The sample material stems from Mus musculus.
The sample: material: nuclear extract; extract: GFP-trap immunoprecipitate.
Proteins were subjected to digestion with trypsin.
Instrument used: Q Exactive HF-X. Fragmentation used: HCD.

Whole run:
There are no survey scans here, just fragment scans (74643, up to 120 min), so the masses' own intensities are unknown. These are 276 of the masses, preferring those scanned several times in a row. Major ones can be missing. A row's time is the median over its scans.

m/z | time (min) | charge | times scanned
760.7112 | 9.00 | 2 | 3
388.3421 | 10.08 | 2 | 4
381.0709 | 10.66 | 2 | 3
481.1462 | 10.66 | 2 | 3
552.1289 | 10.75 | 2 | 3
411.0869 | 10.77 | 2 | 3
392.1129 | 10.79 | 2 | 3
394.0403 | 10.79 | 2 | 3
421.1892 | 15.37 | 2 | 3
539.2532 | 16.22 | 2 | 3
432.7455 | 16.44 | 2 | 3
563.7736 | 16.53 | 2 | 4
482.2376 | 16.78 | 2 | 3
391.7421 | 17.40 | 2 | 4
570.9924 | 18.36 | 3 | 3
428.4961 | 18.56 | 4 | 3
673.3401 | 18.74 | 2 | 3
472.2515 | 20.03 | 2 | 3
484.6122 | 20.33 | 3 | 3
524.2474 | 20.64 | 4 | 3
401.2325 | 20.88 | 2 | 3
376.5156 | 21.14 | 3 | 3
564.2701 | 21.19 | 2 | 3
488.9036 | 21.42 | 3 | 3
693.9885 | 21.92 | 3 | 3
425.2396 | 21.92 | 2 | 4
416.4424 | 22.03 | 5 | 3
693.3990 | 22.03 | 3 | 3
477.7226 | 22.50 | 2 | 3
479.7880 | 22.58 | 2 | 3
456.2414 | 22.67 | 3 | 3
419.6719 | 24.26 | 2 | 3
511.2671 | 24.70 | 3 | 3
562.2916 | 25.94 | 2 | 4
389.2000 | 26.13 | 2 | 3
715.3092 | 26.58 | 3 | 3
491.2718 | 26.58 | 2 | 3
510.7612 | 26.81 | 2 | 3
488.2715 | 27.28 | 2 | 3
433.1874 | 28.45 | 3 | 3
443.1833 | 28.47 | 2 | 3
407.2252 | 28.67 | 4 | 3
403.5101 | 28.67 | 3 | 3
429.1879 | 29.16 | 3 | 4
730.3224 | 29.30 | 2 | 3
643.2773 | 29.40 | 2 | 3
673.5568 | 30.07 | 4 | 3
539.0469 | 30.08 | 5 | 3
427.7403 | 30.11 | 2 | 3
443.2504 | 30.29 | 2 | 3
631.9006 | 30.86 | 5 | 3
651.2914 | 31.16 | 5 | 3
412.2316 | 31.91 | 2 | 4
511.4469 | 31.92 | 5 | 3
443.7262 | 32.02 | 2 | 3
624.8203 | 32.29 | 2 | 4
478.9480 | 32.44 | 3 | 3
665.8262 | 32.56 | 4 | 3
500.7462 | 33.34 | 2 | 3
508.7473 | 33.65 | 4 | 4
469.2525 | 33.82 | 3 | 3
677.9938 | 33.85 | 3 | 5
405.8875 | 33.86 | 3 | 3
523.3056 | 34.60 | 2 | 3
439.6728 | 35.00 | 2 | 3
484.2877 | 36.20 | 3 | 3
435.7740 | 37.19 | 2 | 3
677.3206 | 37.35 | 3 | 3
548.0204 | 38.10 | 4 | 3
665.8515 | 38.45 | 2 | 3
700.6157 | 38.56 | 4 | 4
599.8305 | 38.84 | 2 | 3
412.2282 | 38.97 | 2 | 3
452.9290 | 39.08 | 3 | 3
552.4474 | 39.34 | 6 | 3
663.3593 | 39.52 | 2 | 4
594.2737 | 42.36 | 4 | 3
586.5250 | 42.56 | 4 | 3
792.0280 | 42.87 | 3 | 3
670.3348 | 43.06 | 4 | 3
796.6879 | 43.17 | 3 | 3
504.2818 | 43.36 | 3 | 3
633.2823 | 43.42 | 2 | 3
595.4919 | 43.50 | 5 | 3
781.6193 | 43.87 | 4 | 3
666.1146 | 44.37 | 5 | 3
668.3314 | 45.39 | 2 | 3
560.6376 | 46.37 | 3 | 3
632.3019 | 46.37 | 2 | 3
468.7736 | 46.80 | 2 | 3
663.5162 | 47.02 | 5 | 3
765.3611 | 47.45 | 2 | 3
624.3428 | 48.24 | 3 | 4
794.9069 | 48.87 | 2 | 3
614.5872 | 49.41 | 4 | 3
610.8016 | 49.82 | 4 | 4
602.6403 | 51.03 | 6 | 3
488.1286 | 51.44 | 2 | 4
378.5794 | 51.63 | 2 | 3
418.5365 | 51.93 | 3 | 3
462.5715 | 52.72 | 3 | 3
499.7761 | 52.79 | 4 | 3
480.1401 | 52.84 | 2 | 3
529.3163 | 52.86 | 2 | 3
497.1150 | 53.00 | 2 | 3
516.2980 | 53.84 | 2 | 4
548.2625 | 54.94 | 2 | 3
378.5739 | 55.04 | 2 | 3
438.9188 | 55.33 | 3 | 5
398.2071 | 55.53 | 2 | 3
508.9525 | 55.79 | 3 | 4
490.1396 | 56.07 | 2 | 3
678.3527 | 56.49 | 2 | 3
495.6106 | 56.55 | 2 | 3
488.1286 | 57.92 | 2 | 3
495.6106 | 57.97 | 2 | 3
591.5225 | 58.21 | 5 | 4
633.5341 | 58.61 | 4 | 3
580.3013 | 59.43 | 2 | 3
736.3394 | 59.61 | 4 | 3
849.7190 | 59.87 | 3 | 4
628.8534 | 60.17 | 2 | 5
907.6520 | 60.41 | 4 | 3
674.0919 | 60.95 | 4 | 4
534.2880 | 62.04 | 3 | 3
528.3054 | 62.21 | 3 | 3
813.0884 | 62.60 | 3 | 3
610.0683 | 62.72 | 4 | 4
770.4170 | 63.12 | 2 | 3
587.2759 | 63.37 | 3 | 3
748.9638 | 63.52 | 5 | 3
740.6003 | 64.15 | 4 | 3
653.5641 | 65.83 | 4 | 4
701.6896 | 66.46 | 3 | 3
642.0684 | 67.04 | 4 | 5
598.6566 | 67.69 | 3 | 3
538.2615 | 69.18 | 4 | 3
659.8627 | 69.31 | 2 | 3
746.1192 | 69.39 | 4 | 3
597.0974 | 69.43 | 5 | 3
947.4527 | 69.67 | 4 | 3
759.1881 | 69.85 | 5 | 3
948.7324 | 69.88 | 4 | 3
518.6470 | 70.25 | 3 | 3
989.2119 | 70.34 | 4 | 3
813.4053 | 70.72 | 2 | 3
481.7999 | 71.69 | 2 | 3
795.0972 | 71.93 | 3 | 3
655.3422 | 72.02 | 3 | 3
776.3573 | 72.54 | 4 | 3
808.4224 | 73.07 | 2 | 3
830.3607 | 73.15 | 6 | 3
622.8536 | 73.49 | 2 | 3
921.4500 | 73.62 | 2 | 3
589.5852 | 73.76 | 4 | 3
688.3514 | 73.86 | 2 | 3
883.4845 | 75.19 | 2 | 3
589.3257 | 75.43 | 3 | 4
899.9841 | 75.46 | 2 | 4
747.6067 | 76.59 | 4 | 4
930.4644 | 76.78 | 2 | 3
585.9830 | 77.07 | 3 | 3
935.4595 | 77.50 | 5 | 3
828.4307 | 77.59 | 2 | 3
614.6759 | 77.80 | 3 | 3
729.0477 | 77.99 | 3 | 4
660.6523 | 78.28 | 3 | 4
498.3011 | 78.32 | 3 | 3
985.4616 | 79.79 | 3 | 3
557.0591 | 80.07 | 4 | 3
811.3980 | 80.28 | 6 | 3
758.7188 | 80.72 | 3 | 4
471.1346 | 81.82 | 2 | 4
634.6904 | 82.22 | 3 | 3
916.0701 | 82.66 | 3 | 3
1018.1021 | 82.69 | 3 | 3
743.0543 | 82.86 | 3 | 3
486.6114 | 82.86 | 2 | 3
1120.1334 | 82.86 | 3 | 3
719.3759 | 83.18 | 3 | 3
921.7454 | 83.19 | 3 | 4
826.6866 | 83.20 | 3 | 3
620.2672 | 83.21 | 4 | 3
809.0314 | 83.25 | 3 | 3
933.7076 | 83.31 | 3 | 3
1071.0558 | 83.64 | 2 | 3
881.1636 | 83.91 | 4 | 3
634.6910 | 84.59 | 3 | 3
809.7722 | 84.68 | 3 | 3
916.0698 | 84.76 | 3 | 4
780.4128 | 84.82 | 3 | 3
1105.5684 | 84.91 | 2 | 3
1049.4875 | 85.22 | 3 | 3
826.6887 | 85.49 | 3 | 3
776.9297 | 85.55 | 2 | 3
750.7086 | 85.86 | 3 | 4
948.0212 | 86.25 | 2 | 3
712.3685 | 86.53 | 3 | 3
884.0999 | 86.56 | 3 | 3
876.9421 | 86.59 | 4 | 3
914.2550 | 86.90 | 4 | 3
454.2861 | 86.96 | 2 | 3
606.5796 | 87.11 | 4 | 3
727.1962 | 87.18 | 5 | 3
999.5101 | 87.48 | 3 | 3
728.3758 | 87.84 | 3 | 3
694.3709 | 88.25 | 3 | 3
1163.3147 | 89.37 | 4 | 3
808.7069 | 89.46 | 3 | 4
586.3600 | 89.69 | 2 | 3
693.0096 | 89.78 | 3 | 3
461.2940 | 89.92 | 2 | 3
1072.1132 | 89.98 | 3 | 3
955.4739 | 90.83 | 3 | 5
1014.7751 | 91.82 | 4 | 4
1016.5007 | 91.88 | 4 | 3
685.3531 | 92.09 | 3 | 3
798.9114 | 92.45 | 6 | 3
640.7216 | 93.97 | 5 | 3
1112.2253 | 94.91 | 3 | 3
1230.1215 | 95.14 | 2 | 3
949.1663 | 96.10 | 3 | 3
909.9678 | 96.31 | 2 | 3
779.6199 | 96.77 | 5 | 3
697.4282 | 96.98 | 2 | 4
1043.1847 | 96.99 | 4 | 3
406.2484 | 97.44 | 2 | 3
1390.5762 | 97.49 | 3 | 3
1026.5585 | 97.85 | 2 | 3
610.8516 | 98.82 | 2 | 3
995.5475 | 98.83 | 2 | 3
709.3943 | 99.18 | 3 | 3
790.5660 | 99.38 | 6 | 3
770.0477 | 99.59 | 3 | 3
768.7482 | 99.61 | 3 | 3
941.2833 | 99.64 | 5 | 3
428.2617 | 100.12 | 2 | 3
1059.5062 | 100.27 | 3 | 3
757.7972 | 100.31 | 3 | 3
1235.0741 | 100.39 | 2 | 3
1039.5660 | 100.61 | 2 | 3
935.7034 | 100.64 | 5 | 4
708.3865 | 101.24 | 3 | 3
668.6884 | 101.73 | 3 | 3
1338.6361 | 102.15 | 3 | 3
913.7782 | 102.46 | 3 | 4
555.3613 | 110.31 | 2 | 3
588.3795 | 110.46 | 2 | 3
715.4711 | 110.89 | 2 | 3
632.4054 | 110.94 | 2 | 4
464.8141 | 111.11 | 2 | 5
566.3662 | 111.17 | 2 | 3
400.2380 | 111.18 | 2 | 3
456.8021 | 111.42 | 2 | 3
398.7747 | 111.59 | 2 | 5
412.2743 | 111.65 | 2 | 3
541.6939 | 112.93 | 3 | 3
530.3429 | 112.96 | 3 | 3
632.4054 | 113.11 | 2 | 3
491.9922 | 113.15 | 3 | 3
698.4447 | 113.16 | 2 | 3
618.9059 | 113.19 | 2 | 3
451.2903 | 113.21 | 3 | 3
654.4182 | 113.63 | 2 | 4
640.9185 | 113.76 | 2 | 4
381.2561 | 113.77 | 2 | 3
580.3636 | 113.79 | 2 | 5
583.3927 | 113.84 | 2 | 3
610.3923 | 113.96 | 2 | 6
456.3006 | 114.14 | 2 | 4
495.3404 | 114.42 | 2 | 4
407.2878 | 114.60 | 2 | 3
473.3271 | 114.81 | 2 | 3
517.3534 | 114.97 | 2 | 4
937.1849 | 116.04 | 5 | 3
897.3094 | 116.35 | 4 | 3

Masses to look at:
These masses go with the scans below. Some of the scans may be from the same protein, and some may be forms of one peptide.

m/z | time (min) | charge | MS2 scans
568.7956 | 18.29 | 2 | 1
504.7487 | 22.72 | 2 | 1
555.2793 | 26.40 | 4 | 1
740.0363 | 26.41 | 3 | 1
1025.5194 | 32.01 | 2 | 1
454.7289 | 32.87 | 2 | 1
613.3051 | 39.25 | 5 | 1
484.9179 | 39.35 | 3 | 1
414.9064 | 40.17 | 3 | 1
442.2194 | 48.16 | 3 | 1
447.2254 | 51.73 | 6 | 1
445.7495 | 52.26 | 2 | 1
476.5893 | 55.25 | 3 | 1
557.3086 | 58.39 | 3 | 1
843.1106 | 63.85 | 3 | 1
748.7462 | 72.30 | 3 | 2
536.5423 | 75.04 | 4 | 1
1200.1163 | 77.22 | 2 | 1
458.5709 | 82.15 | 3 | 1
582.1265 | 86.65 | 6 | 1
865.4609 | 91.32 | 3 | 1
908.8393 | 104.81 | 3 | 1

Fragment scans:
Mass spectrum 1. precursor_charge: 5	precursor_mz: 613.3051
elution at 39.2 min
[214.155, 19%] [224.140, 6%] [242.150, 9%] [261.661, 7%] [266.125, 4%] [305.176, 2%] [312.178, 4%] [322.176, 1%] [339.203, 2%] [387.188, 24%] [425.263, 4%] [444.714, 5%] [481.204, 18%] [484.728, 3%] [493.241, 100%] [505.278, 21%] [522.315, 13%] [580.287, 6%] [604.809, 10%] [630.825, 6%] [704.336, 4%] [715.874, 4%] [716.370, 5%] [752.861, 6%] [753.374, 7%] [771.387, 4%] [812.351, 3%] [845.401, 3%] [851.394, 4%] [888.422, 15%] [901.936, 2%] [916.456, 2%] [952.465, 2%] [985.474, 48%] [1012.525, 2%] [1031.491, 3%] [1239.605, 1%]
Peak labels: 261.661 y4++, 266.125 b2, 305.176 y5++, 312.178 y2, 339.203 internal QLP, 425.263 y3, 522.315 y4, 580.287 b5, 630.825 b11++, 715.874 y13++, 716.370 y13++ isotope, 752.861 b13++, 771.387 y14-NH3++, 845.401 b15++, 901.936 b16++, 916.456 y8, 952.465 b17++, 985.474 y18-H2O++, 1031.491 y9
First choice: HQSVQLPREGQEDQGLTKDYGSSPLHR (0.99)
From: Polypyrimidine tract-binding protein 1 (Ptbp1, P17225)

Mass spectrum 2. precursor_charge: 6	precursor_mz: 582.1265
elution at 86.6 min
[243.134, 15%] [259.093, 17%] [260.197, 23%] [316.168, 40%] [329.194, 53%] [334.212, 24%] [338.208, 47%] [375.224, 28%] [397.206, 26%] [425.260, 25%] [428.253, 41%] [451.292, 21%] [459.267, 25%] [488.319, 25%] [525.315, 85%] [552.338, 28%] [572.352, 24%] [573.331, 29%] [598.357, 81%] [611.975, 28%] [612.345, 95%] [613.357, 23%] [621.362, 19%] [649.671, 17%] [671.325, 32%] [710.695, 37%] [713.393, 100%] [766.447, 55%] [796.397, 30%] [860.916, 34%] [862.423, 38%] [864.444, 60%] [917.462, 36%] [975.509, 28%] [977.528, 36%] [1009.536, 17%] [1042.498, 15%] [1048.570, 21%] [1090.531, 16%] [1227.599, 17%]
Peak labels: 316.168 b3, 338.208 internal LIQ[Ammonia-loss], 425.260 y3, 611.975 y15+++, 649.671 y16+++, 671.325 b6, 796.397 y13++, 860.916 y14++, 862.423 y7, 917.462 y15++, 975.509 y8, 1009.536 y17++, 1090.531 y9, 1227.599 y10
First choice: MALIQ[Ammonia-loss]MGSVEEAVQALIELHNHDLGENHHLR (0.20) / MALIQMGSVEEAVQ[Ammonia-loss]ALIELHNHDLGENHHLR (0.15) / none of these (0.65)
From: Polypyrimidine tract-binding protein 1 (Ptbp1, P17225), if the peptide is right

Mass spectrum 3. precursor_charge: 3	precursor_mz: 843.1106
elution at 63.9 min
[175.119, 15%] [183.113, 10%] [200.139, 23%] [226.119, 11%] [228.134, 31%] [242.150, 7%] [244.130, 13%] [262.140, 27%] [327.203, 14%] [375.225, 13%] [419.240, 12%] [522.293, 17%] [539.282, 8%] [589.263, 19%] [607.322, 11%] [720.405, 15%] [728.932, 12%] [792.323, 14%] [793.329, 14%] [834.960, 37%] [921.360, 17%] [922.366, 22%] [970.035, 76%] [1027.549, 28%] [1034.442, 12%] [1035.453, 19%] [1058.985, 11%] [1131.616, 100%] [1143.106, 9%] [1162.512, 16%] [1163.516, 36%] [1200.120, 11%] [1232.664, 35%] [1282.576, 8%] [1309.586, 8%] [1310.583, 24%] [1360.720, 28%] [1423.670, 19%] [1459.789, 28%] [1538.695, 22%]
Peak labels: 175.119 y1, 226.119 b2-H2O, 244.130 b2, 589.263 b5, 728.932 y12++, 970.035 y17++, 1027.549 y18++, 1200.120 y21++
First choice: KDMVDPVNGDTLTERDIIVLQR (0.90)
From: Nitric oxide synthase-interacting protein (Nosip, Q9D6T0)

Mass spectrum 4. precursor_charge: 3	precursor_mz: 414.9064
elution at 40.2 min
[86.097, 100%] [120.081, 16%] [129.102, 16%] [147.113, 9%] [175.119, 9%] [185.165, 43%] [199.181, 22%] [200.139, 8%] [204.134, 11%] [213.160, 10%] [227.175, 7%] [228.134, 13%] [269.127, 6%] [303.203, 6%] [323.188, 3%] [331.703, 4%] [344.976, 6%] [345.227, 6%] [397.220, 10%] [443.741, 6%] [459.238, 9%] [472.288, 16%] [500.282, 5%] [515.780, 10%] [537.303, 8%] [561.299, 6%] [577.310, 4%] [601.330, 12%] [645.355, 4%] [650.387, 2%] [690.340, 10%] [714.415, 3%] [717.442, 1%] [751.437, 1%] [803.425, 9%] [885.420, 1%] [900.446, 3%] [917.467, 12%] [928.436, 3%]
Peak labels: 86.097 imm(L/I), 129.102 y1-H2O, 147.113 y1, 185.165 a2, 200.139 internal IN-CO, 213.160 b2, 228.134 internal IN, 459.238 y7++, 515.780 y8++, 561.299 y4, 690.340 y5, 803.425 y6, 900.446 y7-NH3, 917.467 y7
First choice: LVINLEEREK (0.99)
From: Polycomb group RING finger protein 6 (Pcgf6, Q99NA9)

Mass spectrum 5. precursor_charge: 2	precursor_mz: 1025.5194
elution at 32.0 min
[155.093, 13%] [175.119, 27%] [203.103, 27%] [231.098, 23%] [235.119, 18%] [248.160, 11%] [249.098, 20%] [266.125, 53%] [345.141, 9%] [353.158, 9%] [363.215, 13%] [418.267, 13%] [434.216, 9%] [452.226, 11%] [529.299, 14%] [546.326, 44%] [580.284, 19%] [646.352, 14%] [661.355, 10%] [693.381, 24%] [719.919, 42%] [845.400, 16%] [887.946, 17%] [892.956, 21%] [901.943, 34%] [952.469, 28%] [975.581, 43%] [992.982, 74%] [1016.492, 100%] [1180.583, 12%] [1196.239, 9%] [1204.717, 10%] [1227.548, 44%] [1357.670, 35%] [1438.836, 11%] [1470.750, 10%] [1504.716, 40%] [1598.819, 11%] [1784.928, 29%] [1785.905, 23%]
Compared with scan 1, this peptide measures about 1012.46 Da lighter. Shared peaks include that scan's b2, b5, b15++, b16++ and b17++.
Peak labels: 248.160 y2, 249.098 b2-NH3, 266.125 b2, 353.158 b3, 418.267 y4, 434.216 b4-H2O, 452.226 b4, 529.299 y5-NH3, 546.326 y5, 580.284 b5, 661.355 y6, 845.400 b15++, 892.956 y16++, 901.943 b16++, 952.469 b17++, 1357.670 y12, 1470.750 y13, 1504.716 b13, 1598.819 y14, 1784.928 y16
First choice: HQSVQLPREGQEDQGLTK (0.99)
From: Polypyrimidine tract-binding protein 1 (Ptbp1, P17225)

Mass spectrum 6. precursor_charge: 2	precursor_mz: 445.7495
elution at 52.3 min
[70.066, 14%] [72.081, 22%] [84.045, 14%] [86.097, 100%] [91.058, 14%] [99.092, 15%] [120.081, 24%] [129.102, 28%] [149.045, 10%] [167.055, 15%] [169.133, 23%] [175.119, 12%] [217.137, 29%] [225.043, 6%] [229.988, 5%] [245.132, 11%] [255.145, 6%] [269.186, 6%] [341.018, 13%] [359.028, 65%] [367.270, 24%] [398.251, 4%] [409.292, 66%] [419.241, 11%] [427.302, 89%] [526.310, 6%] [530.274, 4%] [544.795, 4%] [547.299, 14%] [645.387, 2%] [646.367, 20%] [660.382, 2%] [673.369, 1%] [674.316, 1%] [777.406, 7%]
Peak labels: 70.066 imm(P), 72.081 imm(V), 84.045 imm(Q-NH3), 86.097 imm(L/I), 120.081 imm(F), 175.119 y1, 217.137 a2, 245.132 b2, 255.145 y2-NH3, 419.241 y3, 530.274 y4-NH3, 547.299 y4, 646.367 y5, 777.406 y6
First choice: IMVQFPR (0.99)
From: Mediator of RNA polymerase II transcription subunit 17 (Med17, Q8VCD5)

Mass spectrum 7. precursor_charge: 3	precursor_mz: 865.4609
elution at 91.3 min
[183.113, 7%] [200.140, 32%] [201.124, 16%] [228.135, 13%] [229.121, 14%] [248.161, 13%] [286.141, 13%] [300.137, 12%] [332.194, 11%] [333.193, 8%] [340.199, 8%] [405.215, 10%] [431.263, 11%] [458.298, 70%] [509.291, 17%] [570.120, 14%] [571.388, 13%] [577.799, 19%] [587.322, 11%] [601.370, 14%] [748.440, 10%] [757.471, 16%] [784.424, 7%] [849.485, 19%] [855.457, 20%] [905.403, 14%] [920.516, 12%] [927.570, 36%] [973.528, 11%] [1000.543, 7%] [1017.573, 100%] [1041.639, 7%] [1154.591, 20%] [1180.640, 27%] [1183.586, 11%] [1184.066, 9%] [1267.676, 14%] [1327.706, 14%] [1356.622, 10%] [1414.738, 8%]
Peak labels: 286.141 b3, 300.137 internal APM, 332.194 y3, 431.263 y4, 509.291 y10++, 577.799 b11++, 587.322 internal PATFGI, 601.370 y6, 748.440 y7, 784.424 b7, 849.485 y8, 855.457 b8, 920.516 y9, 1000.543 y10-NH3, 1017.573 y10, 1154.591 b11, 1180.640 y11, 1267.676 b12, 1327.706 y12, 1414.738 b13
First choice: LGDEKLQAPMALFYPATFGIVGQK (0.99)
From: Actin-related protein 8 (Actr8, Q8R2S9)

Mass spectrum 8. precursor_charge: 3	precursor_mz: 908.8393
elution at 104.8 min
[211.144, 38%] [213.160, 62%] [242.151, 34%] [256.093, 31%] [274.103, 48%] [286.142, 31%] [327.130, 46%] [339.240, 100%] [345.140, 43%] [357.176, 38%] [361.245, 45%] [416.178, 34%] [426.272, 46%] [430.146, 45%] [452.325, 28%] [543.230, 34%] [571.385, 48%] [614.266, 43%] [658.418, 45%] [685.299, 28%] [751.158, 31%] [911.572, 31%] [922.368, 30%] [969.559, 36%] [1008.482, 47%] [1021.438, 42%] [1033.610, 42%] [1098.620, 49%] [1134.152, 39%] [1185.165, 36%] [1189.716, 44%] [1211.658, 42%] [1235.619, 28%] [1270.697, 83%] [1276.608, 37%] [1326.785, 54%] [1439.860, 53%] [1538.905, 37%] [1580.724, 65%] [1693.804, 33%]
Peak labels: 242.151 b3, 256.093 internal GDT-H2O, 274.103 internal GDT, 286.142 internal IGD, 339.240 internal PLK, 345.140 internal GDTA, 357.176 b4, 361.245 y3, 426.272 internal SPLK, 452.325 internal PLKI, 571.385 y5, 658.418 y6, 911.572 y17++, 1098.620 y20++, 1134.152 y21++, 1189.716 y11, 1270.697 y24++, 1326.785 y12, 1439.860 y13, 1538.905 y14
First choice: AIGDTAMQDGLLVLHYGLVVSPLKIT (0.99)
From: Polycomb group RING finger protein 6 (Pcgf6, Q99NA9)

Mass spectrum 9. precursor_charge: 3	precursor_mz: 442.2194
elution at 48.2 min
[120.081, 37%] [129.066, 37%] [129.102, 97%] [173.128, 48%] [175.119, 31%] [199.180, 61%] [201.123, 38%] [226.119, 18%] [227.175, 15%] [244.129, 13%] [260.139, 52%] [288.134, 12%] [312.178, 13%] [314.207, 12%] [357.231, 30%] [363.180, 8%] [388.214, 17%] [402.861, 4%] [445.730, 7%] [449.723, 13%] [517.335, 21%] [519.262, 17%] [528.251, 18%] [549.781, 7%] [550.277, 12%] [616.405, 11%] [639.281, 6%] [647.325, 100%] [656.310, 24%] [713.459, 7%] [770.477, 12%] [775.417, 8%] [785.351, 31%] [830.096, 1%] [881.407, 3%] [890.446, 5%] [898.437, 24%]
Peak labels: 120.081 imm(F), 175.119 y1, 260.139 a2, 288.134 b2, 388.214 y6++, 445.730 y7++, 519.262 y8++, 550.277 y4, 647.325 y5, 775.417 y6, 890.446 y7
First choice: TWFDKPNFNR (0.99)
From: RNA-binding protein 26 (Rbm26, Q6NZN0)
Likely co-fragmented peptide: LLSLLEQSEHR (3+), giving 227.175 b2, 312.178 y2, 314.207 b3, 528.251 y4, 656.310 y5, 785.351 y6, 898.437 y7

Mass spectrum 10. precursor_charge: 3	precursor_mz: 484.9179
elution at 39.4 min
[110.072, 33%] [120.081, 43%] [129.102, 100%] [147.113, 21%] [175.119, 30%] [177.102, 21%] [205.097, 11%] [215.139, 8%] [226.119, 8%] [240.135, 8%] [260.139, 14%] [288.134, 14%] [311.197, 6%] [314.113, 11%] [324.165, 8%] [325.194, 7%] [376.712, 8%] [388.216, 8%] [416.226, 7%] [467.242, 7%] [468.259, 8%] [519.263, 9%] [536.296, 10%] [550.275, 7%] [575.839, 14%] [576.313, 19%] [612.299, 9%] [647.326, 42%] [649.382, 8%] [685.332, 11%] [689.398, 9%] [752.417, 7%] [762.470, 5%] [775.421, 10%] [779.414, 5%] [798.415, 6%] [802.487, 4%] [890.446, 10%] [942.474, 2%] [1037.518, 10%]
Relative to scan 9, the neutral mass is about 128.10 Da heavier. Shared peaks include scan 9's y1, y4, y5, y6, y6++, y7 and y8++. Shifted by that mass: scan 9's b2 to 416.226 (b3 here).
Peak labels: 120.081 imm(F), 175.119 y1, 324.165 y5++, 388.216 y6++, 416.226 b3, 519.263 y8++, 550.275 y4, 612.299 y9++, 647.326 y5, 775.421 y6, 890.446 y7, 1037.518 y8
First choice: KTWFDKPNFNR (0.99)
From: RNA-binding protein 26 (Rbm26, Q6NZN0)

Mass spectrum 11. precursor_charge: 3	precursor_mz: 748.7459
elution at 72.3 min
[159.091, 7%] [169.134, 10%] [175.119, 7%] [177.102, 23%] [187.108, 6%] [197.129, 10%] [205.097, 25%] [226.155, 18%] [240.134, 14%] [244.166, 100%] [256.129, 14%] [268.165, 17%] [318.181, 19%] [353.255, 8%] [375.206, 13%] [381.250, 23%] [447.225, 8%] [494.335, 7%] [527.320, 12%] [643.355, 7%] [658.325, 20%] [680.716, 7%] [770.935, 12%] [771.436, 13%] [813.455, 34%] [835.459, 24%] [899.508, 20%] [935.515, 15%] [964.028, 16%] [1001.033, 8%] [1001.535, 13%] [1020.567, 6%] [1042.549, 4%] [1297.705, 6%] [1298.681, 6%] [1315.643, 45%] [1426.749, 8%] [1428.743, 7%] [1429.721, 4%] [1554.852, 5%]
Peak labels: 177.102 a2, 187.108 internal VS, 205.097 b2, 226.155 y2-H2O, 244.166 y2, 318.181 b3, 375.206 y3, 447.225 b4, 643.355 y11++, 680.716 y18+++, 770.935 y14++, 771.436 y14++ isotope, 813.455 b15++, 835.459 y15++, 899.508 y16++, 935.515 b17++, 964.028 y17++, 1001.033 b18++, 1001.535 b18++ isotope, 1020.567 y18++
First choice: GFLEKEAAIVSRPLNPFMPK (0.90)
From: Nitric oxide synthase-interacting protein (Nosip, Q9D6T0)

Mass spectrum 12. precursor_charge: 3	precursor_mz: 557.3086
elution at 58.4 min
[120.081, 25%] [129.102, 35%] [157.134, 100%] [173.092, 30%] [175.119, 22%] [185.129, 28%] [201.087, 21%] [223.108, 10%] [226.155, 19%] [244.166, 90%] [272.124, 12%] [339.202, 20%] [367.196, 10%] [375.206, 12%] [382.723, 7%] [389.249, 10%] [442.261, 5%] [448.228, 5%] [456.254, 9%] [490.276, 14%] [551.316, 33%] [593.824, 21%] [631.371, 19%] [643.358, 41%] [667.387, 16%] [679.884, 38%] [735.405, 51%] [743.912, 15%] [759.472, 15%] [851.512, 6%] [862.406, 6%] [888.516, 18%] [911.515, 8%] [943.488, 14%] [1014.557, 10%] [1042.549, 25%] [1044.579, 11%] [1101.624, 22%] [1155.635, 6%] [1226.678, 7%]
Relative to scan 11, the neutral mass is about 574.31 Da lighter. Shared peaks include scan 11's y2, y3 and y11++.
Peak labels: 120.081 imm(F), 129.102 y1-H2O, 173.092 a2, 201.087 b2, 226.155 y2-H2O, 244.166 y2, 272.124 b3, 375.206 y3, 593.824 y10++, 643.358 y11++
First choice: EAAIVSRPLNPFMPK (0.99)
From: Nitric oxide synthase-interacting protein (Nosip, Q9D6T0)

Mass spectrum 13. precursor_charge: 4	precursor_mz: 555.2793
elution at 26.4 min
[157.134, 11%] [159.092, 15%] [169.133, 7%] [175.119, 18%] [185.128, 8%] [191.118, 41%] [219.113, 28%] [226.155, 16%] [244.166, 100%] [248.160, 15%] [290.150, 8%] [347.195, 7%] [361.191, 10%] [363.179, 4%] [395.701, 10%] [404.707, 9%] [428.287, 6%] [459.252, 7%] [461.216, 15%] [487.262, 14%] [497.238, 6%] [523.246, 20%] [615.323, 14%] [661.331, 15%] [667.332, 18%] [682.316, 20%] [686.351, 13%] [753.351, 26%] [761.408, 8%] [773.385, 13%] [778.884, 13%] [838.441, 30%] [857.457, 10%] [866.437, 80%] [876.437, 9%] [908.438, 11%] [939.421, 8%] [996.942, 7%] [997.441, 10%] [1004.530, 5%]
Peak labels: 191.118 a2, 219.113 b2, 248.160 y2, 290.150 b3, 667.332 y18+++, 761.408 y7, 778.884 y14++, 876.437 y8, 908.438 y16++, 1004.530 y9
First choice: FAALMQHQATDKDQAGKETK (0.90)
From: Lariat debranching enzyme (Dbr1, Q923B1)

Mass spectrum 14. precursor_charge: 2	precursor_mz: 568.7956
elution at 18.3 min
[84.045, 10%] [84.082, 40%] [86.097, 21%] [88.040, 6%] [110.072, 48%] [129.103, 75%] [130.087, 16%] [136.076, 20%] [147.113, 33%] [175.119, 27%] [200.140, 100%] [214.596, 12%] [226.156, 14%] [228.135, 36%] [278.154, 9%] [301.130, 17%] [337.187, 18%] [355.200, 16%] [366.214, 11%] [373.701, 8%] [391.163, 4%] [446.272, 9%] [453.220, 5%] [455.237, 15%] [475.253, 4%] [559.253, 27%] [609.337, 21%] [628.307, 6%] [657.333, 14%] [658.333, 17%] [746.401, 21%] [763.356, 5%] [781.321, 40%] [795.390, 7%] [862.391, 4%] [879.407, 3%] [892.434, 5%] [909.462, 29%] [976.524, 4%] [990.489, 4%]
Peak labels: 84.082 imm(K-NH3), 86.097 imm(L/I), 110.072 imm(H), 129.103 y1-H2O, 130.087 y1-NH3, 136.076 imm(Y), 147.113 y1, 200.140 a2, 228.135 b2, 301.130 internal YH, 373.701 y6++, 446.272 y4, 455.237 y7++, 609.337 y5, 746.401 y6, 862.391 b7, 892.434 y7-NH3, 909.462 y7, 990.489 b8
First choice: NIYHYGNKK (0.99)
From: Lariat debranching enzyme (Dbr1, Q923B1)

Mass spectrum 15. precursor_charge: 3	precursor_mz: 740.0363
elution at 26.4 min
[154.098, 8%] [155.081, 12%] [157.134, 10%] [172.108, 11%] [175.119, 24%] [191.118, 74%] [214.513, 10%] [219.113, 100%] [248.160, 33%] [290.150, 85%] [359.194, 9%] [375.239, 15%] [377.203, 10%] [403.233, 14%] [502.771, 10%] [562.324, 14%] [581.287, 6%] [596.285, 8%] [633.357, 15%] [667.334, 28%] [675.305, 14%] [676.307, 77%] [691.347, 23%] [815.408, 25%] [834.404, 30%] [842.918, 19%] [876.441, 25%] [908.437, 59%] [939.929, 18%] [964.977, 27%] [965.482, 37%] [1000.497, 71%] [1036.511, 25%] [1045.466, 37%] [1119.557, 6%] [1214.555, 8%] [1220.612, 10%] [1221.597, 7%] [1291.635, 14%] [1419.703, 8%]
The same neutral mass as scan 13, at another charge and at about the same time. Recurring here: scan 13's b2, b3, y2, y8, y16++ and y18+++.
Peak labels: 191.118 a2, 219.113 b2, 248.160 y2, 290.150 b3, 359.194 y3-H2O, 375.239 a4, 377.203 y3, 403.233 b4, 502.771 y9++, 562.324 y5, 633.357 y6, 667.334 y18+++, 834.404 y15-NH3++, 842.918 y15++, 876.441 y8, 908.437 y16++, 964.977 y17++, 965.482 y17++ isotope, 1000.497 y18++, 1119.557 y10, 1214.555 b11, 1220.612 y11, 1419.703 y13
First choice: FAALMQHQATDKDQAGKETK (0.99)
From: Lariat debranching enzyme (Dbr1, Q923B1)

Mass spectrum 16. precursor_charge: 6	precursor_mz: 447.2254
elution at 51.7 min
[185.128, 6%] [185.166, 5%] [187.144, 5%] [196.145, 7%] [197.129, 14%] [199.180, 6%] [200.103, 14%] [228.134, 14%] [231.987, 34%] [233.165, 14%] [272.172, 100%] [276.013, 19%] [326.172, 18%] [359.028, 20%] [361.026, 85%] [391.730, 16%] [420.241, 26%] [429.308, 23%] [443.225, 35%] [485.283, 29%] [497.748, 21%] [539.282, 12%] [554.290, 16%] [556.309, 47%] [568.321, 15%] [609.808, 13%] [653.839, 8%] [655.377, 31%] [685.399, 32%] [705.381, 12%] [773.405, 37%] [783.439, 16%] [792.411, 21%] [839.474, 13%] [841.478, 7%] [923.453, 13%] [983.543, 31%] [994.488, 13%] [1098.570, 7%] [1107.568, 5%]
Peak labels: 443.225 b4, 497.748 y9++, 539.282 b5-NH3, 554.290 y10++, 556.309 b5, 568.321 y5, 609.808 y11-NH3++, 653.839 y12++, 655.377 b6, 705.381 y6, 783.439 b7, 792.411 y7, 923.453 y8, 994.488 y9, 1107.568 y10
First choice: KENALVQMADGSQAQLAMSHLNGHK (0.90)
From: Polypyrimidine tract-binding protein 1 (Ptbp1, P17225)

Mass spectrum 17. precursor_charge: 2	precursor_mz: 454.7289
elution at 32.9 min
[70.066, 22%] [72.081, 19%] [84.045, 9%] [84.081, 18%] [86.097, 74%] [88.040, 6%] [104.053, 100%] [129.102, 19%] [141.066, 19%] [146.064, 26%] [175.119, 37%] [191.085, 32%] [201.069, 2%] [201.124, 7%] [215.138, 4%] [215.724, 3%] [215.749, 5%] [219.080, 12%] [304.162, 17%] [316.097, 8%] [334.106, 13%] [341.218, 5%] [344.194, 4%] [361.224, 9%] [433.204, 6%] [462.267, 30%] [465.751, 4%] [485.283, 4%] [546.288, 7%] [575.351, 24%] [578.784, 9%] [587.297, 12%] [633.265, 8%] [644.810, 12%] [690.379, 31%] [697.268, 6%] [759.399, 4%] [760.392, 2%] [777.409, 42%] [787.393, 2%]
Peak labels: 72.081 imm(V), 86.097 imm(L/I), 88.040 imm(D), 104.053 imm(M), 175.119 y1, 191.085 a2, 201.069 b2-H2O, 215.138 internal LT, 219.080 b2, 316.097 b3-H2O, 334.106 b3, 344.194 y3-NH3, 462.267 y4, 575.351 y5, 690.379 y6, 759.399 y7-H2O, 777.409 y7
First choice: MSDLTSVR (0.99)
From: Nitric oxide synthase-interacting protein (Nosip, Q9D6T0)

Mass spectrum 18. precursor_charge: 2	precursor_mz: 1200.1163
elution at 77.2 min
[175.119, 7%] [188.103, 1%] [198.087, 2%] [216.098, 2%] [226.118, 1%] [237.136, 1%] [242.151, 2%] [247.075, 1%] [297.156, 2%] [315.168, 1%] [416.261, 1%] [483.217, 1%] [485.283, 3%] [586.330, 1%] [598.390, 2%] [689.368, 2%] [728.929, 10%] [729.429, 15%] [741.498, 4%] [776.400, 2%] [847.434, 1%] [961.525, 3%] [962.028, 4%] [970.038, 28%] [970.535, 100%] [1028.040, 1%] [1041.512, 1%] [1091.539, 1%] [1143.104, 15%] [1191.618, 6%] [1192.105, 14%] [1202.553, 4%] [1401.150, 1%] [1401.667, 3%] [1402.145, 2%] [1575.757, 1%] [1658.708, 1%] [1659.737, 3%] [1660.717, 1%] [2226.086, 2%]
Relative to scan 3, the neutral mass is about 128.09 Da lighter. Shared peaks include scan 3's y1, y12++ and y17++.
Peak labels: 175.119 y1, 247.075 b2, 416.261 y3, 483.217 internal PVNGD, 728.929 y12++, 729.429 y12++ isotope, 741.498 y6, 961.525 y17-NH3++, 962.028 y17-NH3++ isotope, 970.038 y17++
First choice: DMVDPVNGDTLTERDIIVLQR (0.90)
From: Nitric oxide synthase-interacting protein (Nosip, Q9D6T0)

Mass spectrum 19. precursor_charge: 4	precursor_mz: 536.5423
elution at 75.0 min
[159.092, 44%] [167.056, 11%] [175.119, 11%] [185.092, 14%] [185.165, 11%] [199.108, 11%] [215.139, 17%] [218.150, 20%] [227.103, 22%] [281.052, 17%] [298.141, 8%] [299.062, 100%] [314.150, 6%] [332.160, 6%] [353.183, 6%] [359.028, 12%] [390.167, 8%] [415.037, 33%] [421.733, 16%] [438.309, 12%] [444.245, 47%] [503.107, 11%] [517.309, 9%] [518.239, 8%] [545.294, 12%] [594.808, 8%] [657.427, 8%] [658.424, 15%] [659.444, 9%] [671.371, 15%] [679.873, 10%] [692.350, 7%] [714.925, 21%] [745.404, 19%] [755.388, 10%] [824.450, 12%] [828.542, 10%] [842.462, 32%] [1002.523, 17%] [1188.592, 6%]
Peak labels: 159.092 imm(W), 185.092 internal PS, 199.108 internal TP, 215.139 internal LT, 218.150 y2, 227.103 b2-NH3, 298.141 internal PEA, 314.150 internal PSF-H2O, 332.160 internal PSF, 421.733 y8++, 444.245 y4, 518.239 internal PSFW, 545.294 y5, 594.808 b10++, 671.371 b6, 745.404 y7, 824.450 y8-H2O, 842.462 y8, 1002.523 b9, 1188.592 b10
First choice: DKDKALPSFWIPSLTPEAK (0.90)
From: Nitric oxide synthase-interacting protein (Nosip, Q9D6T0)

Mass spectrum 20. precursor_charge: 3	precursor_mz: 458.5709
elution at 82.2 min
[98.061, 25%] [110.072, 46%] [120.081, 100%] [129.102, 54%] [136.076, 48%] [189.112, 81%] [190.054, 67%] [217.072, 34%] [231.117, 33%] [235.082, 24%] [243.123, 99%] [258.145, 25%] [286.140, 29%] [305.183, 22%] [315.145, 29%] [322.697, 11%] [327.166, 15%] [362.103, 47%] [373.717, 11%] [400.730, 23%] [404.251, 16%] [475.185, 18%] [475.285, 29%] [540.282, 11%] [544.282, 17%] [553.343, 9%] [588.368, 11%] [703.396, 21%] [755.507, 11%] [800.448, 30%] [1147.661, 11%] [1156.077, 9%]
Peak labels: 129.102 y1-H2O, 190.054 b1, 258.145 internal VGT, 286.140 internal DGI, 305.183 y3, 362.103 b3, 400.730 y8++, 404.251 y4, 475.185 b4, 475.285 y5, 588.368 y6, 703.396 y7, 800.448 y8
First choice: [Acetyl]-M[Oxidation]DGIVPDIAVGTK (0.99)
From: Polypyrimidine tract-binding protein 1 (Ptbp1, P17225)

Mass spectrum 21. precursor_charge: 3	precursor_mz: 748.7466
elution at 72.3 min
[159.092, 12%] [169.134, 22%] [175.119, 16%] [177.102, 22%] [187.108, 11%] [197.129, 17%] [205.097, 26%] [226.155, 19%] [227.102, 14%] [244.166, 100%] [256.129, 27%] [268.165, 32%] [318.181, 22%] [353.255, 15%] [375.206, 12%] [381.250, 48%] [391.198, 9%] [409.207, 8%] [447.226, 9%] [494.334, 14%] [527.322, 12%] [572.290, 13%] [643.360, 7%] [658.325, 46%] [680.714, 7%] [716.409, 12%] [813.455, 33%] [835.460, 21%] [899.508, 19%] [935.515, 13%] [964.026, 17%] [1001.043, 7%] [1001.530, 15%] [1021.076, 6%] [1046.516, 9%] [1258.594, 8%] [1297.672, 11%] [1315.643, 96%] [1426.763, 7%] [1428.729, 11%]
Same precursor as scan 11 and at about the same time. The peaks in common include that scan's b18++, y2, y3, y11++, y15++, y16++, y17++ and y18+++.
Peak labels: 177.102 a2, 205.097 b2, 226.155 y2-H2O, 244.166 y2, 318.181 b3, 375.206 y3, 447.226 b4, 643.360 y11++, 680.714 y18+++, 813.455 b15++, 835.460 y15++, 899.508 y16++, 935.515 b17++, 964.026 y17++, 1001.043 b18++
First choice: GFLEKEAAIVSRPLNPFMPK (0.90)
From: Nitric oxide synthase-interacting protein (Nosip, Q9D6T0)

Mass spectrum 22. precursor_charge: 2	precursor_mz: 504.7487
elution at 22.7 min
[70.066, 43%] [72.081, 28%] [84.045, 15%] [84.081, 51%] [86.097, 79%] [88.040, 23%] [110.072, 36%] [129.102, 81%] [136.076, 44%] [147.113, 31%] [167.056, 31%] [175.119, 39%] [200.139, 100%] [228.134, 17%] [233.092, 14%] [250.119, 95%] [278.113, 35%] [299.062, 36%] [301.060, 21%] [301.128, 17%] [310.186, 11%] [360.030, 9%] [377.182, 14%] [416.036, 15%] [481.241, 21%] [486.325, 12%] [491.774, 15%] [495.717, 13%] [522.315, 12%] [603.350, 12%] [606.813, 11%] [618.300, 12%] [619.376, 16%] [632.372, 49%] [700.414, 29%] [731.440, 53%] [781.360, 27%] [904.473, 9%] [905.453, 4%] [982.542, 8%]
Relative to scan 14, this peptide measures about 128.09 Da lighter. The peaks in common include scan 14's b2 and y1. Moved by the same mass: scan 14's y5 to 481.241 (y4 here), y6 to 618.300 (y5 here), y7 to 781.360 (y6 here).
Peak labels: 84.081 imm(K-NH3), 86.097 imm(L/I), 110.072 imm(H), 129.102 y1-H2O, 136.076 imm(Y), 147.113 y1, 200.139 a2, 228.134 b2, 481.241 y4, 618.300 y5, 781.360 y6
First choice: NIYHYGNK (0.95)
From: Lariat debranching enzyme (Dbr1, Q923B1)

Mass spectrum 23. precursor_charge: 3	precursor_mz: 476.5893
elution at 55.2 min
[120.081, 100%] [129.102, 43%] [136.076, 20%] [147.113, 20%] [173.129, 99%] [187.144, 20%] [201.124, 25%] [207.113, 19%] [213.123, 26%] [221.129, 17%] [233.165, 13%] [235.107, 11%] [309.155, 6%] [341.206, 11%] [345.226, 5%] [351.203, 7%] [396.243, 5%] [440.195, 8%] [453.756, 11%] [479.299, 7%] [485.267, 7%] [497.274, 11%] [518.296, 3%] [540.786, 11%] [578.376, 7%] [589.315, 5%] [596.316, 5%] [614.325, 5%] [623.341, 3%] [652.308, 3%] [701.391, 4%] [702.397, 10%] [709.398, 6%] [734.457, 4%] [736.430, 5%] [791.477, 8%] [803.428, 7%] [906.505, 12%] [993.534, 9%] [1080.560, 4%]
Peak labels: 120.081 imm(F), 129.102 y1-H2O, 147.113 y1, 173.129 a2, 201.124 b2, 207.113 internal FS-CO, 235.107 internal FS, 351.203 y3, 396.243 y8++, 453.756 y9++, 479.299 y4, 497.274 y10++, 540.786 y11++, 614.325 y12++, 734.457 y7, 791.477 y8, 906.505 y9, 993.534 y10, 1080.560 y11
First choice: SLFSSN[Deamidated]GGVVKGFK (0.99)
From: Polypyrimidine tract-binding protein 1 (Ptbp1, P17225)

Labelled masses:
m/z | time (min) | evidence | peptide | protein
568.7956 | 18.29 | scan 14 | NIYHYGNKK | Dbr1
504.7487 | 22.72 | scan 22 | NIYHYGNK | Dbr1
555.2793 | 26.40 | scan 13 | FAALMQHQATDKDQAGKETK | Dbr1
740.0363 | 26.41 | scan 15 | FAALMQHQATDKDQAGKETK | Dbr1
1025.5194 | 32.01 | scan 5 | HQSVQLPREGQEDQGLTK | Ptbp1
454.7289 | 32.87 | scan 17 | MSDLTSVR | Nosip
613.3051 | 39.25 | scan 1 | HQSVQLPREGQEDQGLTKDYGSSPLHR | Ptbp1
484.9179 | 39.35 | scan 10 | KTWFDKPNFNR | Rbm26
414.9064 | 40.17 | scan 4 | LVINLEEREK | Pcgf6
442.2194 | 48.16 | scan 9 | TWFDKPNFNR | Rbm26
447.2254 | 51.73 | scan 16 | KENALVQMADGSQAQLAMSHLNGHK | Ptbp1
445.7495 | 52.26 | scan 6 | IMVQFPR | Med17
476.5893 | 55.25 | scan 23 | SLFSSN[Deamidated]GGVVKGFK | Ptbp1
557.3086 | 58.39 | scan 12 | EAAIVSRPLNPFMPK | Nosip
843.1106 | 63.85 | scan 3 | KDMVDPVNGDTLTERDIIVLQR | Nosip
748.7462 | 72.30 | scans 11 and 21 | GFLEKEAAIVSRPLNPFMPK | Nosip
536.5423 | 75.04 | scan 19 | DKDKALPSFWIPSLTPEAK | Nosip
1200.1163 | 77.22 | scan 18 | DMVDPVNGDTLTERDIIVLQR | Nosip
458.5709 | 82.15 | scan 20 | [Acetyl]-M[Oxidation]DGIVPDIAVGTK | Ptbp1
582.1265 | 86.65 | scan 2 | MALIQ[Ammonia-loss]MGSVEEAVQALIELHNHDLGENHHLR (only a guess) | Ptbp1, if the peptide is right
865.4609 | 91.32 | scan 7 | LGDEKLQAPMALFYPATFGIVGQK | Actr8
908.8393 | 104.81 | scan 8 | AIGDTAMQDGLLVLHYGLVVSPLKIT | Pcgf6

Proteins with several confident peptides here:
- Scans 1, 5, 16, 20 and 23: 5 peptides of Polypyrimidine tract-binding protein 1 (Ptbp1, P17225). These scans cover residues 1-13, 398-422, 435-461 and 496-509 of its 555 residues. Scan 2 may belong here too.
- Scans 3, 11, 12, 17, 18, 19 and 21: 6 peptides of Nitric oxide synthase-interacting protein (Nosip, Q9D6T0). These scans cover residues 113-132, 154-172, 194-201 and 257-278 of its 301 residues.
- Scans 4 and 8: 2 peptides of Polycomb group RING finger protein 6 (Pcgf6, Q99NA9). These scans cover residues 201-210 and 328-353 of its 353 residues.
- Scans 9 and 10: 2 peptides of RNA-binding protein 26 (Rbm26, Q6NZN0). These scans cover residues 510-520 of its 1012 residues.
- Scans 13, 14, 15 and 22: 3 peptides of Lariat debranching enzyme (Dbr1, Q923B1). These scans cover residues 179-187 and 231-250 of its 550 residues.